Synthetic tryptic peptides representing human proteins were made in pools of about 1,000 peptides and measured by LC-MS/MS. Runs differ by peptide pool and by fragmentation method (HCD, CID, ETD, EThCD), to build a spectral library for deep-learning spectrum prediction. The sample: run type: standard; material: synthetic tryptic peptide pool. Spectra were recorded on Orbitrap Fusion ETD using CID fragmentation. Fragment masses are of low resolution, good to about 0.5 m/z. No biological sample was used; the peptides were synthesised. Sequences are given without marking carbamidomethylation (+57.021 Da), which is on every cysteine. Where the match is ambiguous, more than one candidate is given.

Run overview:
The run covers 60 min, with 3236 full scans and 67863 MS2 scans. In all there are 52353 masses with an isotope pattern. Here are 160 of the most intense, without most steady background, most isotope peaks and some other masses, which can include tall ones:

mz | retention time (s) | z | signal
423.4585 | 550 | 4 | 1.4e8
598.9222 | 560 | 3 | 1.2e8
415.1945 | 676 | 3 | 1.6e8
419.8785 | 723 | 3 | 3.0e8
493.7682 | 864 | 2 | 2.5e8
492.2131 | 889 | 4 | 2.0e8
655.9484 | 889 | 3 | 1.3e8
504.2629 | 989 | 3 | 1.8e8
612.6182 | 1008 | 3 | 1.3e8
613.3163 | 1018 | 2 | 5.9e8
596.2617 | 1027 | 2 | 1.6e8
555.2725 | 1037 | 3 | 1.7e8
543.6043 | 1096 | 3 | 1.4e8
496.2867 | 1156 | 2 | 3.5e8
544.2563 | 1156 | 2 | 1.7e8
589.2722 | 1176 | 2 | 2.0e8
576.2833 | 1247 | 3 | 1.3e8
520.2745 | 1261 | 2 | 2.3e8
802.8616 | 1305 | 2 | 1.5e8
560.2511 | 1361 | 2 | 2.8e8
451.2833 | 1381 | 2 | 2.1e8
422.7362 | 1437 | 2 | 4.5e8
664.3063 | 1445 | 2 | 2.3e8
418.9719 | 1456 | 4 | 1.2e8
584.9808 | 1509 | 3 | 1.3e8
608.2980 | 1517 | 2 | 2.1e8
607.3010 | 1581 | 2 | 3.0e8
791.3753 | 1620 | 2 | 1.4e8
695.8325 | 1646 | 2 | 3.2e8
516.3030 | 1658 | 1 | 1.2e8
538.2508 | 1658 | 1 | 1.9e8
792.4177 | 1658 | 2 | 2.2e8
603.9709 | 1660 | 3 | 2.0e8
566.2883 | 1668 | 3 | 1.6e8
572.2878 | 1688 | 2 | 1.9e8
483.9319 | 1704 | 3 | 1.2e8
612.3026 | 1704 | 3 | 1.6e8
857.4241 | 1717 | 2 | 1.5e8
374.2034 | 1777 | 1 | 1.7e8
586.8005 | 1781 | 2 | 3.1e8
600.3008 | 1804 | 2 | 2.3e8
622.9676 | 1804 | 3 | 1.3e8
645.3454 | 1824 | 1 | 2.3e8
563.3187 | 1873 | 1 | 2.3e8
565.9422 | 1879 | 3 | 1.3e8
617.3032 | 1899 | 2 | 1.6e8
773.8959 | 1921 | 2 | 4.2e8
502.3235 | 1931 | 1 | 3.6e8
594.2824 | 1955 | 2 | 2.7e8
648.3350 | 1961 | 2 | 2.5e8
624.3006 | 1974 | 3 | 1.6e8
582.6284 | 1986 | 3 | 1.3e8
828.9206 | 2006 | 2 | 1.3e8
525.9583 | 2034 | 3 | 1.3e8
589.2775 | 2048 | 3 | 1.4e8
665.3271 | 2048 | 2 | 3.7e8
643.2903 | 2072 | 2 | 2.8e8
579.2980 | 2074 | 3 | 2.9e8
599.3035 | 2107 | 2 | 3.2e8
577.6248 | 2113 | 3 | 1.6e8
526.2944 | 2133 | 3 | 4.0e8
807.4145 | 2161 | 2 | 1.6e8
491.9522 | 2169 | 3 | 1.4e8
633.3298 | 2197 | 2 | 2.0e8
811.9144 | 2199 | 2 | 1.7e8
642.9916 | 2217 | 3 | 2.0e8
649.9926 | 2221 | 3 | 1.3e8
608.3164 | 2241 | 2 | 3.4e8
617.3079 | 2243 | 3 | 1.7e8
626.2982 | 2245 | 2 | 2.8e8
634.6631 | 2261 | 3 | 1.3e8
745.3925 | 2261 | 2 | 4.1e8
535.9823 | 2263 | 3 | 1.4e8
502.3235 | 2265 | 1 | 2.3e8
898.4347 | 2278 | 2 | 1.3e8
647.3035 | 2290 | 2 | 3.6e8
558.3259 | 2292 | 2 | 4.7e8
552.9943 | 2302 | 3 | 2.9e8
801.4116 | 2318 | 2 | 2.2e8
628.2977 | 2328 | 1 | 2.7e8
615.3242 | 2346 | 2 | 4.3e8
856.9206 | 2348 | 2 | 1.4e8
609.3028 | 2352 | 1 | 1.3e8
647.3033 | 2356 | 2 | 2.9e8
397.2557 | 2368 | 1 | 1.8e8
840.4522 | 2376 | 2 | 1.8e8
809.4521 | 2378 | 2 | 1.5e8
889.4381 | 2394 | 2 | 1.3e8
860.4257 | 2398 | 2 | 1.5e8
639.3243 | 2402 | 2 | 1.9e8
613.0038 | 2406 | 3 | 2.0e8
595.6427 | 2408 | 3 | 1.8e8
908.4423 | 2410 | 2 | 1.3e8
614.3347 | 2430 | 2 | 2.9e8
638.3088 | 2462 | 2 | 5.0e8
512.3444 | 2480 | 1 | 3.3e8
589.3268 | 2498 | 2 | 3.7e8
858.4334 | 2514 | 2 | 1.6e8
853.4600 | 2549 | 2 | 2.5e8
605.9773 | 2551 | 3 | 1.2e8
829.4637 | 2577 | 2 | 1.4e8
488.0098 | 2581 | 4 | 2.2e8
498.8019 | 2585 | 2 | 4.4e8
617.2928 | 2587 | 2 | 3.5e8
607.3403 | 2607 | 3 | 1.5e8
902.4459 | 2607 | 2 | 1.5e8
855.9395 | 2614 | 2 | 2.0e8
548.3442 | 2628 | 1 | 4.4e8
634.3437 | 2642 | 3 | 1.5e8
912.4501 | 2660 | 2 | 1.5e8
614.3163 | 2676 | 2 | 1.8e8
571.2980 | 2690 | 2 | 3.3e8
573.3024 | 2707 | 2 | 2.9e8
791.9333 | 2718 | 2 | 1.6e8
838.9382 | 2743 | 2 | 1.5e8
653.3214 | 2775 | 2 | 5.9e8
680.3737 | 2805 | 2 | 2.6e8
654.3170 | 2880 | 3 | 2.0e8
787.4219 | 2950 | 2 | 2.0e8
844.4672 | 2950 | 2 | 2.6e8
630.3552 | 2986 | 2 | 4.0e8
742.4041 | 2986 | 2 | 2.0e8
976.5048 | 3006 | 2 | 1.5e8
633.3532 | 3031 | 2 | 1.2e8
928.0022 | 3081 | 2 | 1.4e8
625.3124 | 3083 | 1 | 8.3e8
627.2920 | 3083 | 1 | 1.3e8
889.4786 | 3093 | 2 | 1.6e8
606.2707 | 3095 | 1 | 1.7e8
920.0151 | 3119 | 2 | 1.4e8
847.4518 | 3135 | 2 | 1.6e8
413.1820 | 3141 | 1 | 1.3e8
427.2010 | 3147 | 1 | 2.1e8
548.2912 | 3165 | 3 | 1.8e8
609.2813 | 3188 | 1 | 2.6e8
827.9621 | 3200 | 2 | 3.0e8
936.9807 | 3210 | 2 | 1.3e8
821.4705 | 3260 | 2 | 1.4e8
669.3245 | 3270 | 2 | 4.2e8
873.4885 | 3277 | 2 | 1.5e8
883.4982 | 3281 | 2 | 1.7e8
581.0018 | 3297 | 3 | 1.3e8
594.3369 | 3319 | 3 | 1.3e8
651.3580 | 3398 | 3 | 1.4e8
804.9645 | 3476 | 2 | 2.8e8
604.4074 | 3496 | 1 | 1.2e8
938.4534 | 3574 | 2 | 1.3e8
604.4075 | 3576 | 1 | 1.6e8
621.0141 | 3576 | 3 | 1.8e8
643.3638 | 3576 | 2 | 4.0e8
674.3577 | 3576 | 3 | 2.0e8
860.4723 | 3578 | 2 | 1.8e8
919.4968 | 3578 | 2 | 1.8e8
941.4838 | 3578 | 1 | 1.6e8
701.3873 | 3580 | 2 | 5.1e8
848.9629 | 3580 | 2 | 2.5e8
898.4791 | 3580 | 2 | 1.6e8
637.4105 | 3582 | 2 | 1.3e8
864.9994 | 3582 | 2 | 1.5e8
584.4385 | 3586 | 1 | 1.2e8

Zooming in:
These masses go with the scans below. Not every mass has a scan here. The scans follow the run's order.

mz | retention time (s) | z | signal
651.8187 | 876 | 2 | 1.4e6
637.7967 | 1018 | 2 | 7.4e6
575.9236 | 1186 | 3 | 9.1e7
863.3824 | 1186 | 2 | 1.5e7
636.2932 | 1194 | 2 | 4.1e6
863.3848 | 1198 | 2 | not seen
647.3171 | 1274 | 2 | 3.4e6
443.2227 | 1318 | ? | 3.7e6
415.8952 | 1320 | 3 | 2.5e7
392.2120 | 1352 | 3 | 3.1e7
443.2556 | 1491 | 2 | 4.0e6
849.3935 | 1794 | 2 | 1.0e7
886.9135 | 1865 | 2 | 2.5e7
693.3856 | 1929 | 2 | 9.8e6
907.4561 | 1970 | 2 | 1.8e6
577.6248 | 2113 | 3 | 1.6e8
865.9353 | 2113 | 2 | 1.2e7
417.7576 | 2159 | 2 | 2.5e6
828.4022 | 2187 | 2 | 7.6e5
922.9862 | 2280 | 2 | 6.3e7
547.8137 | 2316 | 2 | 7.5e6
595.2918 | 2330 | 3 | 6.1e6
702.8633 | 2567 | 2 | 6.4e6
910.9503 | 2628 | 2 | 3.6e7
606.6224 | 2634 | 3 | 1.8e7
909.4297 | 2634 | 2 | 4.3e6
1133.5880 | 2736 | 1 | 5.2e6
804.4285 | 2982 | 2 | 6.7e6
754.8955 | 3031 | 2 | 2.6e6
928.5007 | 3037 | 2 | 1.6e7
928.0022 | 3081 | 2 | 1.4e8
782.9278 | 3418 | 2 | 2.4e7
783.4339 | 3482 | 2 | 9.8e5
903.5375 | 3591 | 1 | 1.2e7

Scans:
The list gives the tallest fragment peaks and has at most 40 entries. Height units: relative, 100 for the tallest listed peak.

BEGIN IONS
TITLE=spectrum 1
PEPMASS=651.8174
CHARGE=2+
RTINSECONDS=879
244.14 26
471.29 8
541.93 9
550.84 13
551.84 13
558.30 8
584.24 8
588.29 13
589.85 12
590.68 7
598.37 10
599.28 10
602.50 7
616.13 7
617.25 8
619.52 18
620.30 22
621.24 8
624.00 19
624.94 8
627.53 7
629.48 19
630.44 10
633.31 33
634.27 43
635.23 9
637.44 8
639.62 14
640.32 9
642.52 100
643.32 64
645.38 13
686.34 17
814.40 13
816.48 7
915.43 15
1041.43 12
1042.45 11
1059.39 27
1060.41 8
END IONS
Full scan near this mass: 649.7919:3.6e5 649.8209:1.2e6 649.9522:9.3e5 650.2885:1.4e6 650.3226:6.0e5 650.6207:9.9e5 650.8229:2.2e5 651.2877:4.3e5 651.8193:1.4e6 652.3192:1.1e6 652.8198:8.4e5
Rank 1: SDGQTQSQNLPK
Confidence: 99%
Also possible: none close
Marked peaks:
642.52 parent-18^2
1059.39 b10
244.14 y2
686.34 y6
915.43 y8
814.40 y7
550.84 y10^2
1041.43 b10-18
541.93 y10-18^2
471.29 y4
1060.41 b10 13C
617.25 b6

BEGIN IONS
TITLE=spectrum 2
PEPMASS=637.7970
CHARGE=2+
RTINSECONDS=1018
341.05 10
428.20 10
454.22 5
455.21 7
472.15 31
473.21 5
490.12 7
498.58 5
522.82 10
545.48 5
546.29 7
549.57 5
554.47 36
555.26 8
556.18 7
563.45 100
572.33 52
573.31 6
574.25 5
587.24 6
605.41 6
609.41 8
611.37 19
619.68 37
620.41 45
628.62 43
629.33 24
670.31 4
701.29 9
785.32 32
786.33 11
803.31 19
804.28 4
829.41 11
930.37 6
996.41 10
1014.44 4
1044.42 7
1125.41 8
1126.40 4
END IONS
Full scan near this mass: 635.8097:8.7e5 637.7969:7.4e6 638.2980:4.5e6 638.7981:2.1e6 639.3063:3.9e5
Rank 1: ETNTKNDPNEL
Confidence: 99%
Also possible: none close
Marked peaks:
572.33 b10^2
628.62 parent-18^2
785.32 b7-18
472.15 y4
803.31 b7
829.41 y7
522.82 y9^2
428.20 b4-18
996.41 b9-18
701.29 y6
1125.41 b10-18
455.21 y4-17
1044.42 y9
546.29 a5
587.24 y5
930.37 y8
574.25 b5
454.22 y4-18
473.21 y4 13C
804.28 b7 13C
1014.44 b9
670.31 b6-18

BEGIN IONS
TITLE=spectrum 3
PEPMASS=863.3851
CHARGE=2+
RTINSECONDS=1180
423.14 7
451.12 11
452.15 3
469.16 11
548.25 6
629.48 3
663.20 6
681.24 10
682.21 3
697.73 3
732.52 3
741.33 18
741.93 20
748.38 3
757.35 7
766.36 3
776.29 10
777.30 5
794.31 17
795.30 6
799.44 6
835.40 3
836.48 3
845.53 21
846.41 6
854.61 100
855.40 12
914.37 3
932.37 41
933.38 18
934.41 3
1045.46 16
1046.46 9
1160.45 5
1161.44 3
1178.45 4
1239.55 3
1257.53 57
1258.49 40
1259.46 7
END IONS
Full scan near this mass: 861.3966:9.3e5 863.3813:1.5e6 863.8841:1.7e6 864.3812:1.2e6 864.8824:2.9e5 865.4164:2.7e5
Rank 1: EDSHPDLPGTEGGTEGK
Confidence: 99%
Also possible: none close
Marked peaks:
854.61 parent-18^2
1257.53 y13
932.37 y10
1258.49 y13 13C
933.38 y10 13C
741.33 y15^2
794.31 b7
1045.46 y11
469.16 b4
451.12 b4-18
776.29 b7-18
681.24 b6
1046.46 y11 13C
795.30 b7 13C
663.20 b6-18
1178.45 b11
835.40 y9
766.36 a7
914.37 y10-18
1239.55 y13-18
682.21 b6 13C
629.48 y13^2

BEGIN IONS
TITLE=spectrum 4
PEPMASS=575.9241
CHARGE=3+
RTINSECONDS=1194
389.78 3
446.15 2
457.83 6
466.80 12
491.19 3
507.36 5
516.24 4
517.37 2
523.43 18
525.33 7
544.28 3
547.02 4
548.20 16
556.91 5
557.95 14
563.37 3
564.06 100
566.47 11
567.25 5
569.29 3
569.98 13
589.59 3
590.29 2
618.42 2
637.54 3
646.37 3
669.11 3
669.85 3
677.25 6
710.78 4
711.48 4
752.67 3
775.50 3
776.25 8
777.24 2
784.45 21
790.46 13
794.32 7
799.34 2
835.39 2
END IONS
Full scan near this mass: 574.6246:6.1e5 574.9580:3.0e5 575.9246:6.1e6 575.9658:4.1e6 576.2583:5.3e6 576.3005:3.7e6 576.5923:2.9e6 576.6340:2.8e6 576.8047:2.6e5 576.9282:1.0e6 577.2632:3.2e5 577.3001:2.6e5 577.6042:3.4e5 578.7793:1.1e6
Rank 1: EDSHPDLPGTEGGTEGK
Confidence: 99%
Also possible: none close
Marked peaks:
523.43 y11^2
548.20 y6
790.46 b16^2
569.98 parent-18^3
466.80 y10^2
776.25 b7-18
794.32 b7
525.33 b10^2
677.25 y7
491.19 y5
389.78 y8^2
835.39 y9
777.24 b7-18 13C
446.15 b8^2

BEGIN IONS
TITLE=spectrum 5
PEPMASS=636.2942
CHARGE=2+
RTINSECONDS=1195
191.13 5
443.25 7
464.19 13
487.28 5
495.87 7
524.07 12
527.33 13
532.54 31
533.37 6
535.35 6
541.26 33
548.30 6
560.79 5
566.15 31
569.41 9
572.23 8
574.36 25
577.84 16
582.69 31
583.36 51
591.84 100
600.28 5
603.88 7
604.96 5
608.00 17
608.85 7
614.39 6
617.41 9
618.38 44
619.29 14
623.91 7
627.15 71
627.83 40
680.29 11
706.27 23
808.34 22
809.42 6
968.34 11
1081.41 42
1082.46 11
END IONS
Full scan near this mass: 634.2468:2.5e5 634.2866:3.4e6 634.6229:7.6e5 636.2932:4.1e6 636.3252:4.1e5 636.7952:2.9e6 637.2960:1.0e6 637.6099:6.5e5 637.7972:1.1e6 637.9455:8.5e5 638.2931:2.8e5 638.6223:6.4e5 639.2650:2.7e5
Rank 1: GGHNTVNQCLTA
Confidence: 99%
Also possible: none close
Marked peaks:
591.84 b11^2
627.15 parent-18^2
1081.41 b10
541.26 b10^2
566.15 b6
706.27 y6
808.34 b8
608.00 y11^2
464.19 y4
1082.46 b10 13C
968.34 b9
680.29 b7
548.30 b6-18
809.42 b8 13C
191.13 y2

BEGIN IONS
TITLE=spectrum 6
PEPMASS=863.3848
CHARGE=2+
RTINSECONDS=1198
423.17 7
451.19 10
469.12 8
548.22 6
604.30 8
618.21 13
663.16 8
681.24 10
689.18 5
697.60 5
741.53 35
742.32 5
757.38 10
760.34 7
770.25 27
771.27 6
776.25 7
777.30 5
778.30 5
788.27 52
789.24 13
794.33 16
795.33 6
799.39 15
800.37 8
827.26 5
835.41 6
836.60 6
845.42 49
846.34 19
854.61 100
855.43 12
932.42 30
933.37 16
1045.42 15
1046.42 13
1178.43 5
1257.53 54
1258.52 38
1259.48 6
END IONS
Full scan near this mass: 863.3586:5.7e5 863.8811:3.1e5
The same precursor as scan 3 and at about the same time. Recurring here: scan 3's b6, b7, b11, y9, y10, y11, y13 and y15^2.
Rank 1: EDSHPDLPGTEGGTEGK
Confidence: 99%
Also possible: none close
Marked peaks:
854.61 parent-18^2
1257.53 y13
1258.52 y13 13C
741.53 y15^2
932.42 y10
933.37 y10 13C
794.33 b7
1045.42 y11
618.21 b12^2
681.24 b6
451.19 b4-18
663.16 b6-18
469.12 b4
760.34 y8-18
776.25 b7-18
835.41 y9
795.33 b7 13C
1178.43 b11

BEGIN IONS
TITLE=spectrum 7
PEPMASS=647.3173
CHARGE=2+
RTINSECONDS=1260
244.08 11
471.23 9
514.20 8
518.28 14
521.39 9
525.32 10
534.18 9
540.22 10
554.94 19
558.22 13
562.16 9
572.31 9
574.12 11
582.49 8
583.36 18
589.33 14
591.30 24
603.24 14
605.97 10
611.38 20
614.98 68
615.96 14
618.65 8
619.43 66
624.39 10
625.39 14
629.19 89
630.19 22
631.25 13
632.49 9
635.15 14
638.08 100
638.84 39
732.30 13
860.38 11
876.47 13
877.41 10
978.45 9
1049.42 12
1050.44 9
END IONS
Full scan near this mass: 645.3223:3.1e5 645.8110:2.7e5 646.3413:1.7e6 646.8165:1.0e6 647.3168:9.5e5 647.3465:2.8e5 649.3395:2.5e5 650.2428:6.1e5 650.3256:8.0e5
Rank 1: FSQAQTLCNPK
Confidence: 98%
Also possible: none close
Marked peaks:
638.08 parent-18^2
518.28 y4
732.30 y6
631.25 y5
860.38 y7
244.08 y2
534.18 a5
562.16 b5

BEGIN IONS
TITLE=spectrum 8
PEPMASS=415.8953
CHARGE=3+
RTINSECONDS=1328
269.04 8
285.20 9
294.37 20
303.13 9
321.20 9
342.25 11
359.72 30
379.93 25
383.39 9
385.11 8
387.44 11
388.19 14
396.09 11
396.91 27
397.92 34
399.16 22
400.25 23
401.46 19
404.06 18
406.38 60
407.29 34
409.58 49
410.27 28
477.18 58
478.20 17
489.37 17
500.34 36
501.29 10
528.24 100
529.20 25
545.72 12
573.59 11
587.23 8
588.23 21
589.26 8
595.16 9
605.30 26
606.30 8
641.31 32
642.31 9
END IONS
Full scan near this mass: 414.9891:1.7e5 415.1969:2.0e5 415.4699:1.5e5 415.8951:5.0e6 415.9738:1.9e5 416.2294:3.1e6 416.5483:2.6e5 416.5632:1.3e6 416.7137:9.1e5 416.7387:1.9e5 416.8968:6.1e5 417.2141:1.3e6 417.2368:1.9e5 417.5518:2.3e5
Rank 1: REIEIQAHLH
Confidence: 99%
Also possible: none close
Marked peaks:
528.24 b4
477.18 y4
641.31 b5
359.72 y6^2
605.30 y5
529.20 b4 13C
489.37 b8^2
478.20 y4 13C
388.19 y3-18
545.72 b9^2 or y9^2
303.13 y5^2
321.20 b5^2 or y8^3
642.31 b5 13C
385.11 b6^2
269.04 y2 or b2-17
587.23 y5-18
606.30 y5 13C

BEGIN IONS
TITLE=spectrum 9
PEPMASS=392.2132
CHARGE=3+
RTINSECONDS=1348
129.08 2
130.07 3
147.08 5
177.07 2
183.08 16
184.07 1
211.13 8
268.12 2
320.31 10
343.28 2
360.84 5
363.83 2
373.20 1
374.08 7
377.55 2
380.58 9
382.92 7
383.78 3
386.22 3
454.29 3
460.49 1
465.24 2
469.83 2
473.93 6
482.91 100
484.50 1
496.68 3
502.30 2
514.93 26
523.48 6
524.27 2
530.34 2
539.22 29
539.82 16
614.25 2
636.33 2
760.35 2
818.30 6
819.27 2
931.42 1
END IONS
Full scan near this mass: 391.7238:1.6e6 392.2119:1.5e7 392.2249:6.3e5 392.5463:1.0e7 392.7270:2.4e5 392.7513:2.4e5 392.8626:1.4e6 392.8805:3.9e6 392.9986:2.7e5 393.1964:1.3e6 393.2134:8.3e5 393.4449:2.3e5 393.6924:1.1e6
Rank 1: PLGFGSRTPDK
Confidence: 99%
Also possible: none close
Marked peaks:
482.91 y9^2
539.22 y10^2
514.93 b10^2
183.08 a2
380.58 y7^2
211.13 b2
473.93 y9-18^2
147.08 y1
130.07 y1-17
530.34 y10-18^2
129.08 y1-18
760.35 y7
268.12 b3

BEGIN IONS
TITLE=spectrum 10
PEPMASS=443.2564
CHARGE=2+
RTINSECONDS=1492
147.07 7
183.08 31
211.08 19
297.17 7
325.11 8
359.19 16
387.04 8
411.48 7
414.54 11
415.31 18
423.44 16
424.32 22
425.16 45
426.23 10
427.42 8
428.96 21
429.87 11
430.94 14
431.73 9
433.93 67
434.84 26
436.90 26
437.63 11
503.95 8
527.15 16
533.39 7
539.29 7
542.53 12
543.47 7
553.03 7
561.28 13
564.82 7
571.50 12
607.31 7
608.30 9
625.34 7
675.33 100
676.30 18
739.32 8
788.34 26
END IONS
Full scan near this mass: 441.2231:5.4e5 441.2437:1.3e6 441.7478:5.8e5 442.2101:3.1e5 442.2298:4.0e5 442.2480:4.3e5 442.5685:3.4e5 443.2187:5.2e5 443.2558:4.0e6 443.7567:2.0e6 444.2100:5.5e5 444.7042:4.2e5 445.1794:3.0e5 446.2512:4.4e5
Rank 1: PLNSDLVK
Confidence: 99%
Also possible: none close
Marked peaks:
675.33 y6
433.93 parent-18^2
183.08 a2
788.34 y7
211.08 b2
676.30 y6 13C
527.15 b5
359.19 y3
561.28 y5
325.11 b3
739.32 b7
297.17 a3
147.07 y1

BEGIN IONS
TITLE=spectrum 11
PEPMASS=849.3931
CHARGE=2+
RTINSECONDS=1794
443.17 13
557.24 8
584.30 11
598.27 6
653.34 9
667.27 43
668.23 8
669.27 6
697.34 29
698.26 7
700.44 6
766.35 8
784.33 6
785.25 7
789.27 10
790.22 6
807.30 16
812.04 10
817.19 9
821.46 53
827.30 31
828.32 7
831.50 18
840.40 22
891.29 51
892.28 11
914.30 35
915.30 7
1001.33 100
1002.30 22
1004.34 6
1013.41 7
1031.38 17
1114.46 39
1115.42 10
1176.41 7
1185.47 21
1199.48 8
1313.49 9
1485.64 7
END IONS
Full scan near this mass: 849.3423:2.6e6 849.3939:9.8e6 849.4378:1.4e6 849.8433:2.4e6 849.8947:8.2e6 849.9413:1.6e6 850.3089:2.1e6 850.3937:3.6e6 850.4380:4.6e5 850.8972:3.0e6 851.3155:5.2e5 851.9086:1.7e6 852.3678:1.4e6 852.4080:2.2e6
Rank 1: VGVEQAISSCPEEVHG
Confidence: 99%
Also possible: none close
Marked peaks:
1001.33 y9
667.27 y6
1114.46 y10
914.30 y8
827.30 y7
697.34 b7
840.40 parent-18^2
1002.30 y9 13C
1185.47 y11
1031.38 b10
584.30 b6
1115.42 y10 13C
812.04 b15^2
1313.49 y12
668.23 y6 13C
766.35 b8-18
1485.64 b14
915.30 y8 13C
1013.41 b10-18
828.32 y7 13C
698.26 b7 13C
784.33 b8

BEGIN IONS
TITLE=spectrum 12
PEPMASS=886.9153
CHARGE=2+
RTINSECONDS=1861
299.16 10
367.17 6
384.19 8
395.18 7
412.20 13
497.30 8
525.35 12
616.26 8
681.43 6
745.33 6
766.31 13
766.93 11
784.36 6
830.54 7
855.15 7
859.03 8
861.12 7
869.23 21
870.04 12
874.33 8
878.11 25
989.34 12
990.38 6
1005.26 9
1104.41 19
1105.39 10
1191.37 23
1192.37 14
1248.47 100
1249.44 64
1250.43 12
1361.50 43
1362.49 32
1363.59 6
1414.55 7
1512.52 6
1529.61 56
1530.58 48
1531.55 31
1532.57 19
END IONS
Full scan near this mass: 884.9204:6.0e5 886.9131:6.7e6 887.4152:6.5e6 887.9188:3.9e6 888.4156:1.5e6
Rank 1: LQGLLGSDDEEQEDPK
Confidence: 99%
Also possible: none close
Marked peaks:
1248.47 y11
1249.44 y11 13C
1529.61 b14
1530.58 b14 13C
1361.50 y12
1362.49 y12 13C
878.11 parent-18^2
1191.37 y10
1104.41 y9
1192.37 y10 13C
412.20 b4
766.31 y14^2 or b8-18
525.35 b5
989.34 y8
299.16 b3
1105.39 y9 13C
616.26 y5
874.33 y7
497.30 a5
384.19 a4
830.54 y15^2
1414.55 b13
395.18 b4-17
745.33 y6
990.38 y8 13C
1512.52 b14-17
681.43 y12^2
784.36 b8

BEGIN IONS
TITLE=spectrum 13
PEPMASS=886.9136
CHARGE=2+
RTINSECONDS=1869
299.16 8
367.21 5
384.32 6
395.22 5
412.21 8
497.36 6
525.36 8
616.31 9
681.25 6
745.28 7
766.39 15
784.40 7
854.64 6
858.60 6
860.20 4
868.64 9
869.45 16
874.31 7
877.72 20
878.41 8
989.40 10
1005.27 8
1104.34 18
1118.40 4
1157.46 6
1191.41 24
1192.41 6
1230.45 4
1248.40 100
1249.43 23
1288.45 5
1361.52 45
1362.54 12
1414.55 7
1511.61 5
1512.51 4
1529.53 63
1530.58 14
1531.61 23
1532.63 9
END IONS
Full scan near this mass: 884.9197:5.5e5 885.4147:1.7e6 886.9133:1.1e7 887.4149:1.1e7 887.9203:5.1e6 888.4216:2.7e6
Same precursor as scan 12 and at about the same time. Shared peaks include scan 12's y6, y7, y8, y9, y10, y11, y12 and y12^2.
Rank 1: LQGLLGSDDEEQEDPK
Confidence: 99%
Also possible: none close
Marked peaks:
1248.40 y11
1529.53 b14
1361.52 y12
1191.41 y10
1531.61 y14
1249.43 y11 13C
877.72 parent-18^2
1104.34 y9
766.39 b8-18 or y14^2
1530.58 b14 13C
1362.54 y12 13C
989.40 y8
616.31 y5
1532.63 y14 13C
299.16 b3
525.36 b5
412.21 b4
745.28 y6
1414.55 b13
784.40 b8
874.31 y7
384.32 a4
1192.41 y10 13C
497.36 a5
1157.46 b11
681.25 y12^2
395.22 b4-17
1511.61 b14-18
1230.45 y11-18

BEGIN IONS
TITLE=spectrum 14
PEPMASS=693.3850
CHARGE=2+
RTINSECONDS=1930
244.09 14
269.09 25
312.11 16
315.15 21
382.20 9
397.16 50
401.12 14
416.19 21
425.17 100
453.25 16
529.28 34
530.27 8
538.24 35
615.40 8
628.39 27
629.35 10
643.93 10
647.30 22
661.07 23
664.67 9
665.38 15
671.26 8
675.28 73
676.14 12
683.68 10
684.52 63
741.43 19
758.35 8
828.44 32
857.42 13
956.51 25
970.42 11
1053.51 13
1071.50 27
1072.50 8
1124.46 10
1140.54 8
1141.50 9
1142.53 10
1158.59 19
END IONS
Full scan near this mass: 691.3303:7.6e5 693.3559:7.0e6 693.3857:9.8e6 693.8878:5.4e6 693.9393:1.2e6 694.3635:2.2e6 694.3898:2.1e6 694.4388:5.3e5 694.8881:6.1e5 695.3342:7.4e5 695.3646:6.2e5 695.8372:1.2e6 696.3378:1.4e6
Rank 1: GVASDQSLVLTAPK
Confidence: 99%
Also possible: none close
Marked peaks:
684.52 parent-18^2
529.28 y5
828.44 y8
1071.50 y10 or b11
628.39 y6
956.51 y9
315.15 y3 or b4
416.19 y4
741.43 y7
1158.59 y11
244.09 y2
857.42 b9
1053.51 b11-18 or y10-18
970.42 b10
629.35 y6 13C
1124.46 b12-18
1142.53 b12
758.35 b8
615.40 y12^2
530.27 y5 13C
1140.54 y11-18

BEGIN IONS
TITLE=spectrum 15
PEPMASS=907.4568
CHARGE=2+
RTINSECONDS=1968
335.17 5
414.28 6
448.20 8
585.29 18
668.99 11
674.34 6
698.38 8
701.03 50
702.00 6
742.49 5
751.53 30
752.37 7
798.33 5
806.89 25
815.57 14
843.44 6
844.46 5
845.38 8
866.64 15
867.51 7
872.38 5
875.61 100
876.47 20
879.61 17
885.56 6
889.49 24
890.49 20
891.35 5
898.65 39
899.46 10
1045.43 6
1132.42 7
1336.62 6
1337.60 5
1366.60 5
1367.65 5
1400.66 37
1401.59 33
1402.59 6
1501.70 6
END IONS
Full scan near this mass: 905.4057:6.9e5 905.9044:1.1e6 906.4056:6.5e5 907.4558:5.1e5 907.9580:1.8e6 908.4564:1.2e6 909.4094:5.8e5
Rank 1: AIQTPGNSSLM(ox)LHLCR
Confidence: 99%
Also possible: none close
Marked peaks:
701.03 y12^2
898.65 parent-18^2
1400.66 y12
1401.59 y12 13C
751.53 y13^2
585.29 y4
815.57 y14^2
845.38 y6
448.20 y3
698.38 y5
1132.42 y9
414.28 b4
1045.43 y8
1501.70 y13
1366.60 b13
335.17 y2
1367.65 b13 13C
742.49 y13-18^2
872.38 y15^2

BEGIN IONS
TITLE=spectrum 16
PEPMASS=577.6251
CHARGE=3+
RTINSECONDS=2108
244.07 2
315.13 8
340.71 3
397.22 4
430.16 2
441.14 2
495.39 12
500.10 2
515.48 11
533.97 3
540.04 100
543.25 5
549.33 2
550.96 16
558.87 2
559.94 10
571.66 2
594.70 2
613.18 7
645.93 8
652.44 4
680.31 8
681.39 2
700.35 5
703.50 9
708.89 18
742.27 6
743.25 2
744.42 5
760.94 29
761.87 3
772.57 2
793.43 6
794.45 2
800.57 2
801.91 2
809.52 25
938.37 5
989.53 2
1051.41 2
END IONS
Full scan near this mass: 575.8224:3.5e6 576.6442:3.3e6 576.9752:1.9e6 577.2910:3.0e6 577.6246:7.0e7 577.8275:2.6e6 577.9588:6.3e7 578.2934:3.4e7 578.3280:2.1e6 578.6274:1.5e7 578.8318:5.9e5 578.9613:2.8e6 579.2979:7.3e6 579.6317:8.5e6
Rank 1: LPDDGDEPVLHLDAPK
Confidence: 99%
Also possible: none close
Marked peaks:
540.04 y15^3
760.94 y14^2
809.52 y15^2
708.89 b13^2
550.96 y10-18^2
495.39 y9^2
559.94 y10^2
703.50 y13^2
645.93 y12^2
680.31 y6
315.13 y3
613.18 b6
793.43 y7
742.27 b7
744.42 b14^2
543.25 y5
938.37 b9
397.22 y7^2
340.71 y6^2
594.70 b11^2
441.14 b4
989.53 y9
571.66 parent-18^3
681.39 y6 13C
1051.41 b10
244.07 y2
743.25 b7 13C
430.16 y4
794.45 y7 13C

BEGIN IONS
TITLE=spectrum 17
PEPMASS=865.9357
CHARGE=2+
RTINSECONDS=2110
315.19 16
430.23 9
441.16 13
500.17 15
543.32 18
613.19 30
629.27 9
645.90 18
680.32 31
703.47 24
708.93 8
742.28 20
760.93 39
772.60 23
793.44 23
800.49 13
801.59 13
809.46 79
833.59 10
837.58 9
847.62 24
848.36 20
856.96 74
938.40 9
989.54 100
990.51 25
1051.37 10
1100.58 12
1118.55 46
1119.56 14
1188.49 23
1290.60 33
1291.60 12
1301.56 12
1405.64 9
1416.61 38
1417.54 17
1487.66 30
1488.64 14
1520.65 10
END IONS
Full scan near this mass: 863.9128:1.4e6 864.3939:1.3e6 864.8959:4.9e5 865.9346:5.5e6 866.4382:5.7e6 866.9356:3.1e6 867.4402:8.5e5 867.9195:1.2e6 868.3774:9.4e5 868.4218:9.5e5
Same neutral mass as scan 16, at another charge and at about the same time. Recurring here: scan 16's y5, y6, y7, y9, y12^2, y13^2, y14^2 and y15^2.
Rank 1: LPDDGDEPVLHLDAPK
Confidence: 99%
Also possible: none close
Marked peaks:
989.54 y9
809.46 y15^2
856.96 parent-18^2
1118.55 y10
760.93 y14^2
1416.61 b13
1290.60 y12
680.32 y6
1487.66 b14
613.19 b6
990.51 y9 13C
703.47 y13^2
793.44 y7
1188.49 b11
742.28 b7
543.32 y5
645.90 y12^2
1417.54 b13 13C
315.19 y3
1488.64 b14 13C
1119.56 y10 13C
800.49 y15-18^2
441.16 b4
1301.56 b12
1100.58 y10-18
1291.60 y12 13C
1051.37 b10
1520.65 y14
1405.64 y13
938.40 b9
430.23 y4
708.93 b13^2

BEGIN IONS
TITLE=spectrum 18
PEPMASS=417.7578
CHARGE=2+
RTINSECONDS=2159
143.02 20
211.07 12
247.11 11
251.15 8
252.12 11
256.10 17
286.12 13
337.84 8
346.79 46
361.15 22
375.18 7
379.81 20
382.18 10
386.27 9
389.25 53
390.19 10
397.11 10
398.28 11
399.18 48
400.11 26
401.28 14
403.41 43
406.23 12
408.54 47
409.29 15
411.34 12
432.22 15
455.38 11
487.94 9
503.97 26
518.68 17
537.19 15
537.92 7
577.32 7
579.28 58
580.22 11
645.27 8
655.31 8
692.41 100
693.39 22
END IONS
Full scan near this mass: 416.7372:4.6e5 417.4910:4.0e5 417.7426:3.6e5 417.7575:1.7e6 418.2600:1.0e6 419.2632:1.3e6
Rank 1: AALFTIAK
Confidence: 99%
Also possible: none close
Marked peaks:
692.41 y6
579.28 y5
408.54 parent-18^2
346.79 y6^2
693.39 y6 13C
143.02 b2
256.10 b3
432.22 y4
580.22 y5 13C
382.18 y7^2
337.84 y6-18^2
375.18 a4

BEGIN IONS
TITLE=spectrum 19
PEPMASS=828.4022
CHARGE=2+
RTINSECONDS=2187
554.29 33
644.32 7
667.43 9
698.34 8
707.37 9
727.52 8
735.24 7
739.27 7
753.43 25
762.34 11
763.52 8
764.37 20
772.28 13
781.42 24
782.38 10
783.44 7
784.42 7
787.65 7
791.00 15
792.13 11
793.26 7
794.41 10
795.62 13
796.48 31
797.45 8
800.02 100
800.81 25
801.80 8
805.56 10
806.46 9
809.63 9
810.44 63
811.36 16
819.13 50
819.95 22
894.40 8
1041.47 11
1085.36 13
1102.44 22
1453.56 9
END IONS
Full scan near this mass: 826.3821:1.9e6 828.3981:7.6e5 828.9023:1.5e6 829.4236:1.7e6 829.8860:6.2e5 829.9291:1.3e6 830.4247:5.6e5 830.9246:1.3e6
Rank 1: LEENEM(ox)INLTLHPS
Confidence: 99%
Also possible: none close
Marked peaks:
819.13 parent-18^2
554.29 y5
781.42 y7
1102.44 b9
764.37 y7-17
1085.36 b9-17
762.34 b6
1041.47 y9
782.38 y7 13C
707.37 y12^2
1453.56 b12
667.43 y6
894.40 y8
727.52 b12^2
698.34 y12-18^2

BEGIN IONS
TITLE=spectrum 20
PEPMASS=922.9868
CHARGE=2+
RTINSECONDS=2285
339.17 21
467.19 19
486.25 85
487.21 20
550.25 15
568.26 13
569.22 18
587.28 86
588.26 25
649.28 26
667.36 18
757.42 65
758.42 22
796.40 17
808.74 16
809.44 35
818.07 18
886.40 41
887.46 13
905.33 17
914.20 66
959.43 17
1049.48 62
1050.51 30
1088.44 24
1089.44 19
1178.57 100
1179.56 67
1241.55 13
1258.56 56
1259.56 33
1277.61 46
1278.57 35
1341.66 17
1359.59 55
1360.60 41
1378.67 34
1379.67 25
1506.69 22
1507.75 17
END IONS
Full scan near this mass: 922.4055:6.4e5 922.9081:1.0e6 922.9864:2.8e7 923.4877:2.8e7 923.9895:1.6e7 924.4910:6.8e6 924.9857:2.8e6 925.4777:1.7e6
Rank 1: PLQQTVEYEGITPELK
Confidence: 99%
Also possible: none close
Marked peaks:
1178.57 y10
587.28 y5
486.25 y4
1179.56 y10 13C
914.20 parent-18^2
757.42 y7
1049.48 y9
1258.56 b11
1359.59 b12
1277.61 y11
1360.60 b12 13C
886.40 y8
1278.57 y11 13C
1378.67 y12
1259.56 b11 13C
1050.51 y9 13C
649.28 b6-18
588.26 y5 13C
1379.67 y12 13C
1088.44 b9
758.42 y7 13C
1506.69 y13
339.17 b3
487.21 y4 13C
467.19 b4
1089.44 b9 13C
667.36 b6
818.07 y14^2
569.22 y5-18
796.40 b7
1507.75 y13 13C
1341.66 b12-18
959.43 b8
550.25 b5-18
568.26 b5
887.46 y8 13C
1241.55 b11-17

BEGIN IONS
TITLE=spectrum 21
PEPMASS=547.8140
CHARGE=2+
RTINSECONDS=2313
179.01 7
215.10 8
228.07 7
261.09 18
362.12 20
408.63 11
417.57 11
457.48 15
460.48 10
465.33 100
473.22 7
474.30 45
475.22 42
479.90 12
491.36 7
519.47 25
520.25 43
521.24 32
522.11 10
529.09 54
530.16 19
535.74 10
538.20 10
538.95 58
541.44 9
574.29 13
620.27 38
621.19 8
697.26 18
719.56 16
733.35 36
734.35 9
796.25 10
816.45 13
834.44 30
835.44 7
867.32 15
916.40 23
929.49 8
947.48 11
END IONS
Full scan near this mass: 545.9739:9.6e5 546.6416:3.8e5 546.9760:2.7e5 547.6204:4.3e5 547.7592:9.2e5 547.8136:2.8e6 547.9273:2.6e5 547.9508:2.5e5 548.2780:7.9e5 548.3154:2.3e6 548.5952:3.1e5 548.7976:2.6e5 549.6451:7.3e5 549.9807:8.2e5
Rank 1: GHQVVVLTLE
Confidence: 99%
Also possible: none close
Marked peaks:
538.95 parent-18^2
474.30 b9^2
620.27 b6
733.35 b7
834.44 b8
519.47 y9^2
362.12 y3
261.09 y2
574.29 y5
816.45 b8-18
947.48 b9
734.35 b7 13C
621.19 b6 13C
929.49 b9-18
835.44 b8 13C

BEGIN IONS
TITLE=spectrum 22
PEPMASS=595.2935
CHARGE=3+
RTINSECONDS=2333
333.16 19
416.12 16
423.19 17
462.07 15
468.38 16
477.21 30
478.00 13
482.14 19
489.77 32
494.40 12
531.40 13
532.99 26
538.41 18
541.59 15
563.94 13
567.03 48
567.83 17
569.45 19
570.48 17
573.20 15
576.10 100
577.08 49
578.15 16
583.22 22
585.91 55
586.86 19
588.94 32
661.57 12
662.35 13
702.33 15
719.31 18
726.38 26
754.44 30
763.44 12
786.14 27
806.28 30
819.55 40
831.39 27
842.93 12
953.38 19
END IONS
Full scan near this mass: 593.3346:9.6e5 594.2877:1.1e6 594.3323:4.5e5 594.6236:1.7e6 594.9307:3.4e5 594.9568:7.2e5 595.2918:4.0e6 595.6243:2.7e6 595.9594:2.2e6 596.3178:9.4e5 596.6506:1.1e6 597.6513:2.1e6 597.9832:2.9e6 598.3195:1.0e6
Rank 1: FRDVAIEFSQEEWK
Confidence: 99%
Also possible: none close
Marked peaks:
819.55 b13^2
489.77 b8^2
806.28 y6
477.21 y7^2
831.39 b7
726.38 b12^2
953.38 y7
333.16 y2
719.31 y5
416.12 b7^2
702.33 b6
573.20 y4-18
541.59 y8^2
462.07 y3

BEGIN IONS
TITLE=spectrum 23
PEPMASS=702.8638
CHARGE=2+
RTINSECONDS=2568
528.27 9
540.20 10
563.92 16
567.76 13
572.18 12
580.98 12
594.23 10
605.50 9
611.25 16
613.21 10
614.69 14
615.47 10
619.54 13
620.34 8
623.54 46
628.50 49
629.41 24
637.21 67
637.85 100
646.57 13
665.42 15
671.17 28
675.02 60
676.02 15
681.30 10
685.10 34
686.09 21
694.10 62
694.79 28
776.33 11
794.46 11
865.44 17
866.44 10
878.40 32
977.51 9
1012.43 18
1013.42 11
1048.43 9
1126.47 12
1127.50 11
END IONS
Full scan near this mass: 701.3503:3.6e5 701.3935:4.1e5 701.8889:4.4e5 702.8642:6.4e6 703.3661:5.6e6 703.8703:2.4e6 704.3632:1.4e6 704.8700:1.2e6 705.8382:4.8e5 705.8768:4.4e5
Rank 1: IIHETSLAM(ox)NFL
Confidence: 99%
Also possible: none close
Marked peaks:
637.21 b11^2 or y11-18^2
694.10 parent-18^2
1012.43 b9
865.44 b8
611.25 y5
1126.47 b10
794.46 b7
1013.42 b9 13C
776.33 b7-18
1127.50 b10 13C
594.23 b5
540.20 y4
681.30 b6
866.44 b8 13C

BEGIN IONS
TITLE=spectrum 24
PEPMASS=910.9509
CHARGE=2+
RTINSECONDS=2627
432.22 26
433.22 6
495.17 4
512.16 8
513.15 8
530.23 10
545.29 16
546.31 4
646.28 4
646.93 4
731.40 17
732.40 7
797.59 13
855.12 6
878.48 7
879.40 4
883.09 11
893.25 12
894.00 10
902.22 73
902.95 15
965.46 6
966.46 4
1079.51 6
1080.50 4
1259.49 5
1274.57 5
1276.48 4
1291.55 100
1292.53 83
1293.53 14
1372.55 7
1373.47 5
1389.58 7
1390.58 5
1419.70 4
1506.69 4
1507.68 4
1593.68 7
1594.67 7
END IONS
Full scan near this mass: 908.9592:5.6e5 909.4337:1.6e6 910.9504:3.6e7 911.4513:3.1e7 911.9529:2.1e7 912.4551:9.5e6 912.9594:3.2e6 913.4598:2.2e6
Rank 1: QVSSQPDNSFWIGLSR
Confidence: 99%
Also possible: none close
Marked peaks:
1291.55 y11
1292.53 y11 13C
902.22 parent-18^2
432.22 y4
731.40 y6
545.29 y5
797.59 y14^2
530.23 b5
513.15 b5-17
512.16 b5-18
1593.68 y14
1594.67 y14 13C
732.40 y6 13C
1389.58 b12
878.48 y7
1372.55 b12-17
1079.51 y9
965.46 y8
433.22 y4 13C
1390.58 b12 13C
1259.49 b11-17
1373.47 b12-17 13C
1274.57 y11-17
546.31 y5 13C
1506.69 y13
1080.50 y9 13C
966.46 y8 13C
1507.68 y13 13C
646.28 y11^2
879.40 y7 13C
1276.48 b11
1419.70 y12

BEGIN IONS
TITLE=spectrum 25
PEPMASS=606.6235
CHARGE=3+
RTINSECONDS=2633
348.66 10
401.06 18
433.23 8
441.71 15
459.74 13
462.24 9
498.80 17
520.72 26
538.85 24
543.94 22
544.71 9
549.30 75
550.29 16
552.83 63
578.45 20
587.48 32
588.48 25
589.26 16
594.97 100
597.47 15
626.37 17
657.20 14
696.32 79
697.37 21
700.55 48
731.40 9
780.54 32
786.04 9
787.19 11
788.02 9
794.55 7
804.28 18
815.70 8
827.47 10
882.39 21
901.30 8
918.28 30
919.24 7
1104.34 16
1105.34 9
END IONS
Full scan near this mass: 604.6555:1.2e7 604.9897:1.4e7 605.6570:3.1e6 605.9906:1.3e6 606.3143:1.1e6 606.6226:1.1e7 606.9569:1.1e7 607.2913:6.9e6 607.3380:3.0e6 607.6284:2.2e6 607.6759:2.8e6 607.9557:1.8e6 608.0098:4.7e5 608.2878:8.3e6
Rank 1: EECGKAFNWFSTLTK
Confidence: 99%
Also possible: none close
Marked peaks:
696.32 y6
549.30 y5
552.83 b9-18^2
700.55 y12^2
780.54 y13^2
918.28 b8-18
520.72 y13^3
882.39 y7
697.37 y6 13C
804.28 b7-18
401.06 b3-18
626.37 b10-18^2
498.80 y8^2
550.29 y5 13C
441.71 y7^2
657.20 b6-18
459.74 b8-18^2
348.66 y6^2
827.47 b14-18^2
462.24 y4
786.04 b13^2
919.24 b8-18 13C

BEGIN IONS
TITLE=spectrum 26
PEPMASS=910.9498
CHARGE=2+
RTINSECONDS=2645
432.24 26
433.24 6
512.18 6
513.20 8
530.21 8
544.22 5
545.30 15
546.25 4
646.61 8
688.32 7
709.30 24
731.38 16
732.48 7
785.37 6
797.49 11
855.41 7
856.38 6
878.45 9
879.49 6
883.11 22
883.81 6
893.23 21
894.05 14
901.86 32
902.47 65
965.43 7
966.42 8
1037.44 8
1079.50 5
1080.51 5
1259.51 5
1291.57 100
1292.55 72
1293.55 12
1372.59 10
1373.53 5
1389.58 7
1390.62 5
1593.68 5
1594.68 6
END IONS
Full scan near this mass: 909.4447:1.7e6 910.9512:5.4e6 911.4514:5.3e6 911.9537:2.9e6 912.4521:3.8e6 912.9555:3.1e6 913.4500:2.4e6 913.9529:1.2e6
Same precursor as scan 24 and at about the same time. The peaks in common include that scan's y5, y6, y7, y8, y9, y11, y14 and y14^2.
Rank 1: QVSSQPDNSFWIGLSR
Confidence: 99%
Also possible: none close
Marked peaks:
1291.57 y11
1292.55 y11 13C
901.86 parent-18^2
432.24 y4
731.38 y6
545.30 y5
797.49 y14^2
1372.59 b12-17
878.45 y7
513.20 b5-17
530.21 b5
965.43 y8
1389.58 b12
732.48 y6 13C
512.18 b5-18
856.38 b8
1594.68 y14 13C
433.24 y4 13C
879.49 y7 13C
1079.50 y9
1373.53 b12-17 13C
1259.51 b11-17
1593.68 y14
1390.62 b12 13C
546.25 y5 13C

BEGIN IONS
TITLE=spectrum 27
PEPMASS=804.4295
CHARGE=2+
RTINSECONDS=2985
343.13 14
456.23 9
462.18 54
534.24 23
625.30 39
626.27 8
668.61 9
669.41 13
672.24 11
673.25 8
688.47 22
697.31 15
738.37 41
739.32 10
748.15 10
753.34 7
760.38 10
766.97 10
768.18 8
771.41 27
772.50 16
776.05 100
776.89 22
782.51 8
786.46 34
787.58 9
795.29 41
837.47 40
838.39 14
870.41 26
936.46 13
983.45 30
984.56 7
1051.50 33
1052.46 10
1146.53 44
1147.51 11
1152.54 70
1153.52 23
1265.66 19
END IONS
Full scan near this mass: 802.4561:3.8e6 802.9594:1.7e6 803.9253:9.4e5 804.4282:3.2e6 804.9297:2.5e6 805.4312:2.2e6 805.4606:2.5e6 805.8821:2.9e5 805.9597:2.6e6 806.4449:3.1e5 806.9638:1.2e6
Rank 1: VDQITDVVLYSLDK
Confidence: 99%
Also possible: none close
Marked peaks:
1152.54 y10
462.18 y4
1146.53 b10
795.29 parent-18^2
738.37 y6
837.47 y7
625.30 y5
1051.50 y9
983.45 b9
771.41 b7
870.41 b8
1153.52 y10 13C
688.47 y12-18^2
1265.66 y11
772.50 b7 13C
697.31 y12^2
838.39 y7 13C
343.13 b3
936.46 y8
1147.51 b10 13C
672.24 b6
739.32 y6 13C
1052.46 y9 13C
456.23 b4
626.27 y5 13C
753.34 b7-18
984.56 b9 13C

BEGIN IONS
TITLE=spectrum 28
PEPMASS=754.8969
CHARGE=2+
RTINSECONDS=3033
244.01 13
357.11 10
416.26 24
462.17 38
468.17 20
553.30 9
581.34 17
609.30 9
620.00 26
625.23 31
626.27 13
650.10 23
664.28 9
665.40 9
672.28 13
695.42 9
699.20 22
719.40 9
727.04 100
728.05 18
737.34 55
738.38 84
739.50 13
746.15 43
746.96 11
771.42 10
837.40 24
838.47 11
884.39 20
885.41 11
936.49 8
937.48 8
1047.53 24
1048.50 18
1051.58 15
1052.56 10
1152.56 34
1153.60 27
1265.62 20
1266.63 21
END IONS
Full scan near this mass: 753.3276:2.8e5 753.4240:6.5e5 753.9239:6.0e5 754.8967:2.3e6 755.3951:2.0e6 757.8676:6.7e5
Against scan 27, the neutral mass is about 99.07 Da lighter. The peaks in common include scan 27's y4, y5, y6, y7, y8, y9, y10 and y11. Moved by the same mass: scan 27's b3 to 244.01 (b2 here), b4 to 357.11 (b3 here), b7 to 672.28 (b6 here), b8 to 771.42 (b7 here), b9 to 884.39 (b8 here).
Rank 1: DQITDVVLYSLDK
Confidence: 99%
Also possible: none close
Marked peaks:
738.38 y6
746.15 parent-18^2
462.17 y4
1152.56 y10
625.23 y5
1153.60 y10 13C
1047.53 b9
837.40 y7
1265.62 y11
884.39 b8
1048.50 b9 13C
1051.58 y9
626.27 y5 13C
244.01 b2
672.28 b6
739.50 y6 13C
838.47 y7 13C
885.41 b8 13C
357.11 b3
1052.56 y9 13C
771.42 b7
936.49 y8

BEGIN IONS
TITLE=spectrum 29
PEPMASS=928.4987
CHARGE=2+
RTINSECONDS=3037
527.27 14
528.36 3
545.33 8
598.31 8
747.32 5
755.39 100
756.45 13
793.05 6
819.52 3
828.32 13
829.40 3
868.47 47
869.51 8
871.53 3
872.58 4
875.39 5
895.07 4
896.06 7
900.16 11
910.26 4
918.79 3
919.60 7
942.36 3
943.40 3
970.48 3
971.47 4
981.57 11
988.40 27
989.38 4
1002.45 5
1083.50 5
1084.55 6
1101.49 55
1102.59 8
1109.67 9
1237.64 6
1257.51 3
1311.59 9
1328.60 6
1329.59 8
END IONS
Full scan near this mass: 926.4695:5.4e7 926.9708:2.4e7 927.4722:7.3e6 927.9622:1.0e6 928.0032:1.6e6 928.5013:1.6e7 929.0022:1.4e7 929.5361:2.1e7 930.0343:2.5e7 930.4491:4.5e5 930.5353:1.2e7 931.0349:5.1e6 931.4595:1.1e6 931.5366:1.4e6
Rank 1: LSPLLFLENTEAPASPR as its M+1 isotope
Confidence: 20%
Also possible: LGEYRQKLLM(ox)FLEIS (20%); none of these (60%)
Marked peaks under the best match:
527.27 y5
828.32 y8
1311.59 b12-17
598.31 y6
1328.60 b12
1257.51 b11
528.36 y5 13C
871.53 y16^2
942.36 y9
829.40 y8 13C

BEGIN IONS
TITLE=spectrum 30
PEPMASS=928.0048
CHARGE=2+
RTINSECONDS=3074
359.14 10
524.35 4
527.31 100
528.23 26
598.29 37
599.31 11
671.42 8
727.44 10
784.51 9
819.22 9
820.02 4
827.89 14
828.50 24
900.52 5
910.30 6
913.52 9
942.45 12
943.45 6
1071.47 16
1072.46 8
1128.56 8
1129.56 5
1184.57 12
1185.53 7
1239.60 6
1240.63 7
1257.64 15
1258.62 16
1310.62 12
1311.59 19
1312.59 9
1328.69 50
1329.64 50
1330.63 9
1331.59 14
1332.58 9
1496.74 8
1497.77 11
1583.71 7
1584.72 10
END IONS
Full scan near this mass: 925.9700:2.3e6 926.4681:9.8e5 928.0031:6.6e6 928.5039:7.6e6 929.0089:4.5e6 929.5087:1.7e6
Rank 1: LSPLLFLENTEAPASPR
Confidence: 99%
Also possible: none close
Marked peaks:
527.31 y5
1328.69 b12
1329.64 b12 13C
598.29 y6
528.23 y5 13C
828.50 y8
1311.59 b12-17
1071.47 y10
1257.64 b11
827.89 y15^2
1331.59 y12
1310.62 b12-18
942.45 y9
1184.57 y11
599.31 y6 13C
359.14 y3
727.44 y7
1312.59 b12-17 13C
1332.58 y12 13C
913.52 b8
784.51 b7
1496.74 b14
1072.46 y10 13C
671.42 b6
1128.56 b10
1185.53 y11 13C
1240.63 b11-17
1583.71 b15
943.45 y9 13C
1239.60 b11-18
1129.56 b10 13C
524.35 b5

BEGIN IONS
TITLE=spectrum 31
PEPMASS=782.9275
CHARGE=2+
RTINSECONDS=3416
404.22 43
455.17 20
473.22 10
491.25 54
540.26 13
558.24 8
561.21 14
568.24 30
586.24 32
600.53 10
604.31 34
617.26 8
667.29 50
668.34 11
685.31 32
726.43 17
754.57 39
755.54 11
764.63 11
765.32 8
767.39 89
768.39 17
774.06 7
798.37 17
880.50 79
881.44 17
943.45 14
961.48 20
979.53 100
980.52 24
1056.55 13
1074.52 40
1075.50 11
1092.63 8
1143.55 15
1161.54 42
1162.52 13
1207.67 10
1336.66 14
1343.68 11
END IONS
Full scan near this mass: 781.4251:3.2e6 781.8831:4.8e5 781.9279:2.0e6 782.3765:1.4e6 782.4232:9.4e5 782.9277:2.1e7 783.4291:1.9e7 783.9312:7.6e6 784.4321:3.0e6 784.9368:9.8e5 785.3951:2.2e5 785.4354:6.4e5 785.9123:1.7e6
Rank 1: EVEDIVIYLSSLGK
Confidence: 99%
Also possible: none close
Marked peaks:
979.53 y9
767.39 y7
880.50 y8
491.25 y5
667.29 b6-18
404.22 y4
1161.54 b10
1074.52 b9
604.31 y6
586.24 b5
685.31 b6
568.24 b5-18
980.52 y9 13C
455.17 b4-18
961.48 b8
881.44 y8 13C
768.39 y7 13C
798.37 b7
1143.55 b10-18
943.45 b8-18
1336.66 y12
1056.55 b9-18
1162.52 b10 13C
668.34 b6-18 13C
1343.68 b12-18
1075.50 b9 13C
1207.67 y11
473.22 b4 or y5-18
1092.63 y10
558.24 a5
774.06 parent-18^2

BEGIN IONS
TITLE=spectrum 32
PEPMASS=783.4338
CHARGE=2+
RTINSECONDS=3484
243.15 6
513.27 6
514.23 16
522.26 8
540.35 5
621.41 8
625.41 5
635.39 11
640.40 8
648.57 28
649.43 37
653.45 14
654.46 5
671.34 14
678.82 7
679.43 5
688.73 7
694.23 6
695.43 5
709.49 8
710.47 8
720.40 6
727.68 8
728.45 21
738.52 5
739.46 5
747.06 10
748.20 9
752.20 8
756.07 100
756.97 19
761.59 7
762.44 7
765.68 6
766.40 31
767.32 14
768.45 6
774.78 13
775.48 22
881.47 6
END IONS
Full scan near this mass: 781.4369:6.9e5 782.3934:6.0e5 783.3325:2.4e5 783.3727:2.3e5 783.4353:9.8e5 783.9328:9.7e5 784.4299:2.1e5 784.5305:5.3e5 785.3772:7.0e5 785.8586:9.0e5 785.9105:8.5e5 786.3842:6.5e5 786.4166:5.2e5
Rank 1: no confident match

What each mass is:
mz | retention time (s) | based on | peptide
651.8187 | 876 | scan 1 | SDGQTQSQNLPK
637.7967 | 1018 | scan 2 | ETNTKNDPNEL
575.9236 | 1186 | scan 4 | EDSHPDLPGTEGGTEGK
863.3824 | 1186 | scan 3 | EDSHPDLPGTEGGTEGK
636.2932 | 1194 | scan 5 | GGHNTVNQCLTA
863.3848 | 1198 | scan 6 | EDSHPDLPGTEGGTEGK
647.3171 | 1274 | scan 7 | FSQAQTLCNPK
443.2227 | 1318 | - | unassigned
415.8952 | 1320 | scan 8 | REIEIQAHLH
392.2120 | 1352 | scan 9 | PLGFGSRTPDK
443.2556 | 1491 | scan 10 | PLNSDLVK
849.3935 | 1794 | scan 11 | VGVEQAISSCPEEVHG
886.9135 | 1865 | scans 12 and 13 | LQGLLGSDDEEQEDPK
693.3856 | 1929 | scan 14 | GVASDQSLVLTAPK
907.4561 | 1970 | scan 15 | AIQTPGNSSLM(ox)LHLCR
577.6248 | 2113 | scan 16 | LPDDGDEPVLHLDAPK
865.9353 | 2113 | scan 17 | LPDDGDEPVLHLDAPK
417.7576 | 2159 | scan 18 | AALFTIAK
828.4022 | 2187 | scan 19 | LEENEM(ox)INLTLHPS
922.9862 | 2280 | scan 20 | PLQQTVEYEGITPELK
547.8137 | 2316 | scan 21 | GHQVVVLTLE
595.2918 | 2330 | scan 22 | FRDVAIEFSQEEWK
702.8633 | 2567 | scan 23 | IIHETSLAM(ox)NFL
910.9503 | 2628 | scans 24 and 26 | QVSSQPDNSFWIGLSR
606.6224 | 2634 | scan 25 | EECGKAFNWFSTLTK
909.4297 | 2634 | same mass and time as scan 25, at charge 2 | EECGKAFNWFSTLTK
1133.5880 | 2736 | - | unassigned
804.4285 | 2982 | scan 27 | VDQITDVVLYSLDK
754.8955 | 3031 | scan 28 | DQITDVVLYSLDK
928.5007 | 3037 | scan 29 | LSPLLFLENTEAPASPR as its M+1 isotope (only a guess)
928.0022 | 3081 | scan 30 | LSPLLFLENTEAPASPR
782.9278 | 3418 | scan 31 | EVEDIVIYLSSLGK
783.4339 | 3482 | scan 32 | unassigned
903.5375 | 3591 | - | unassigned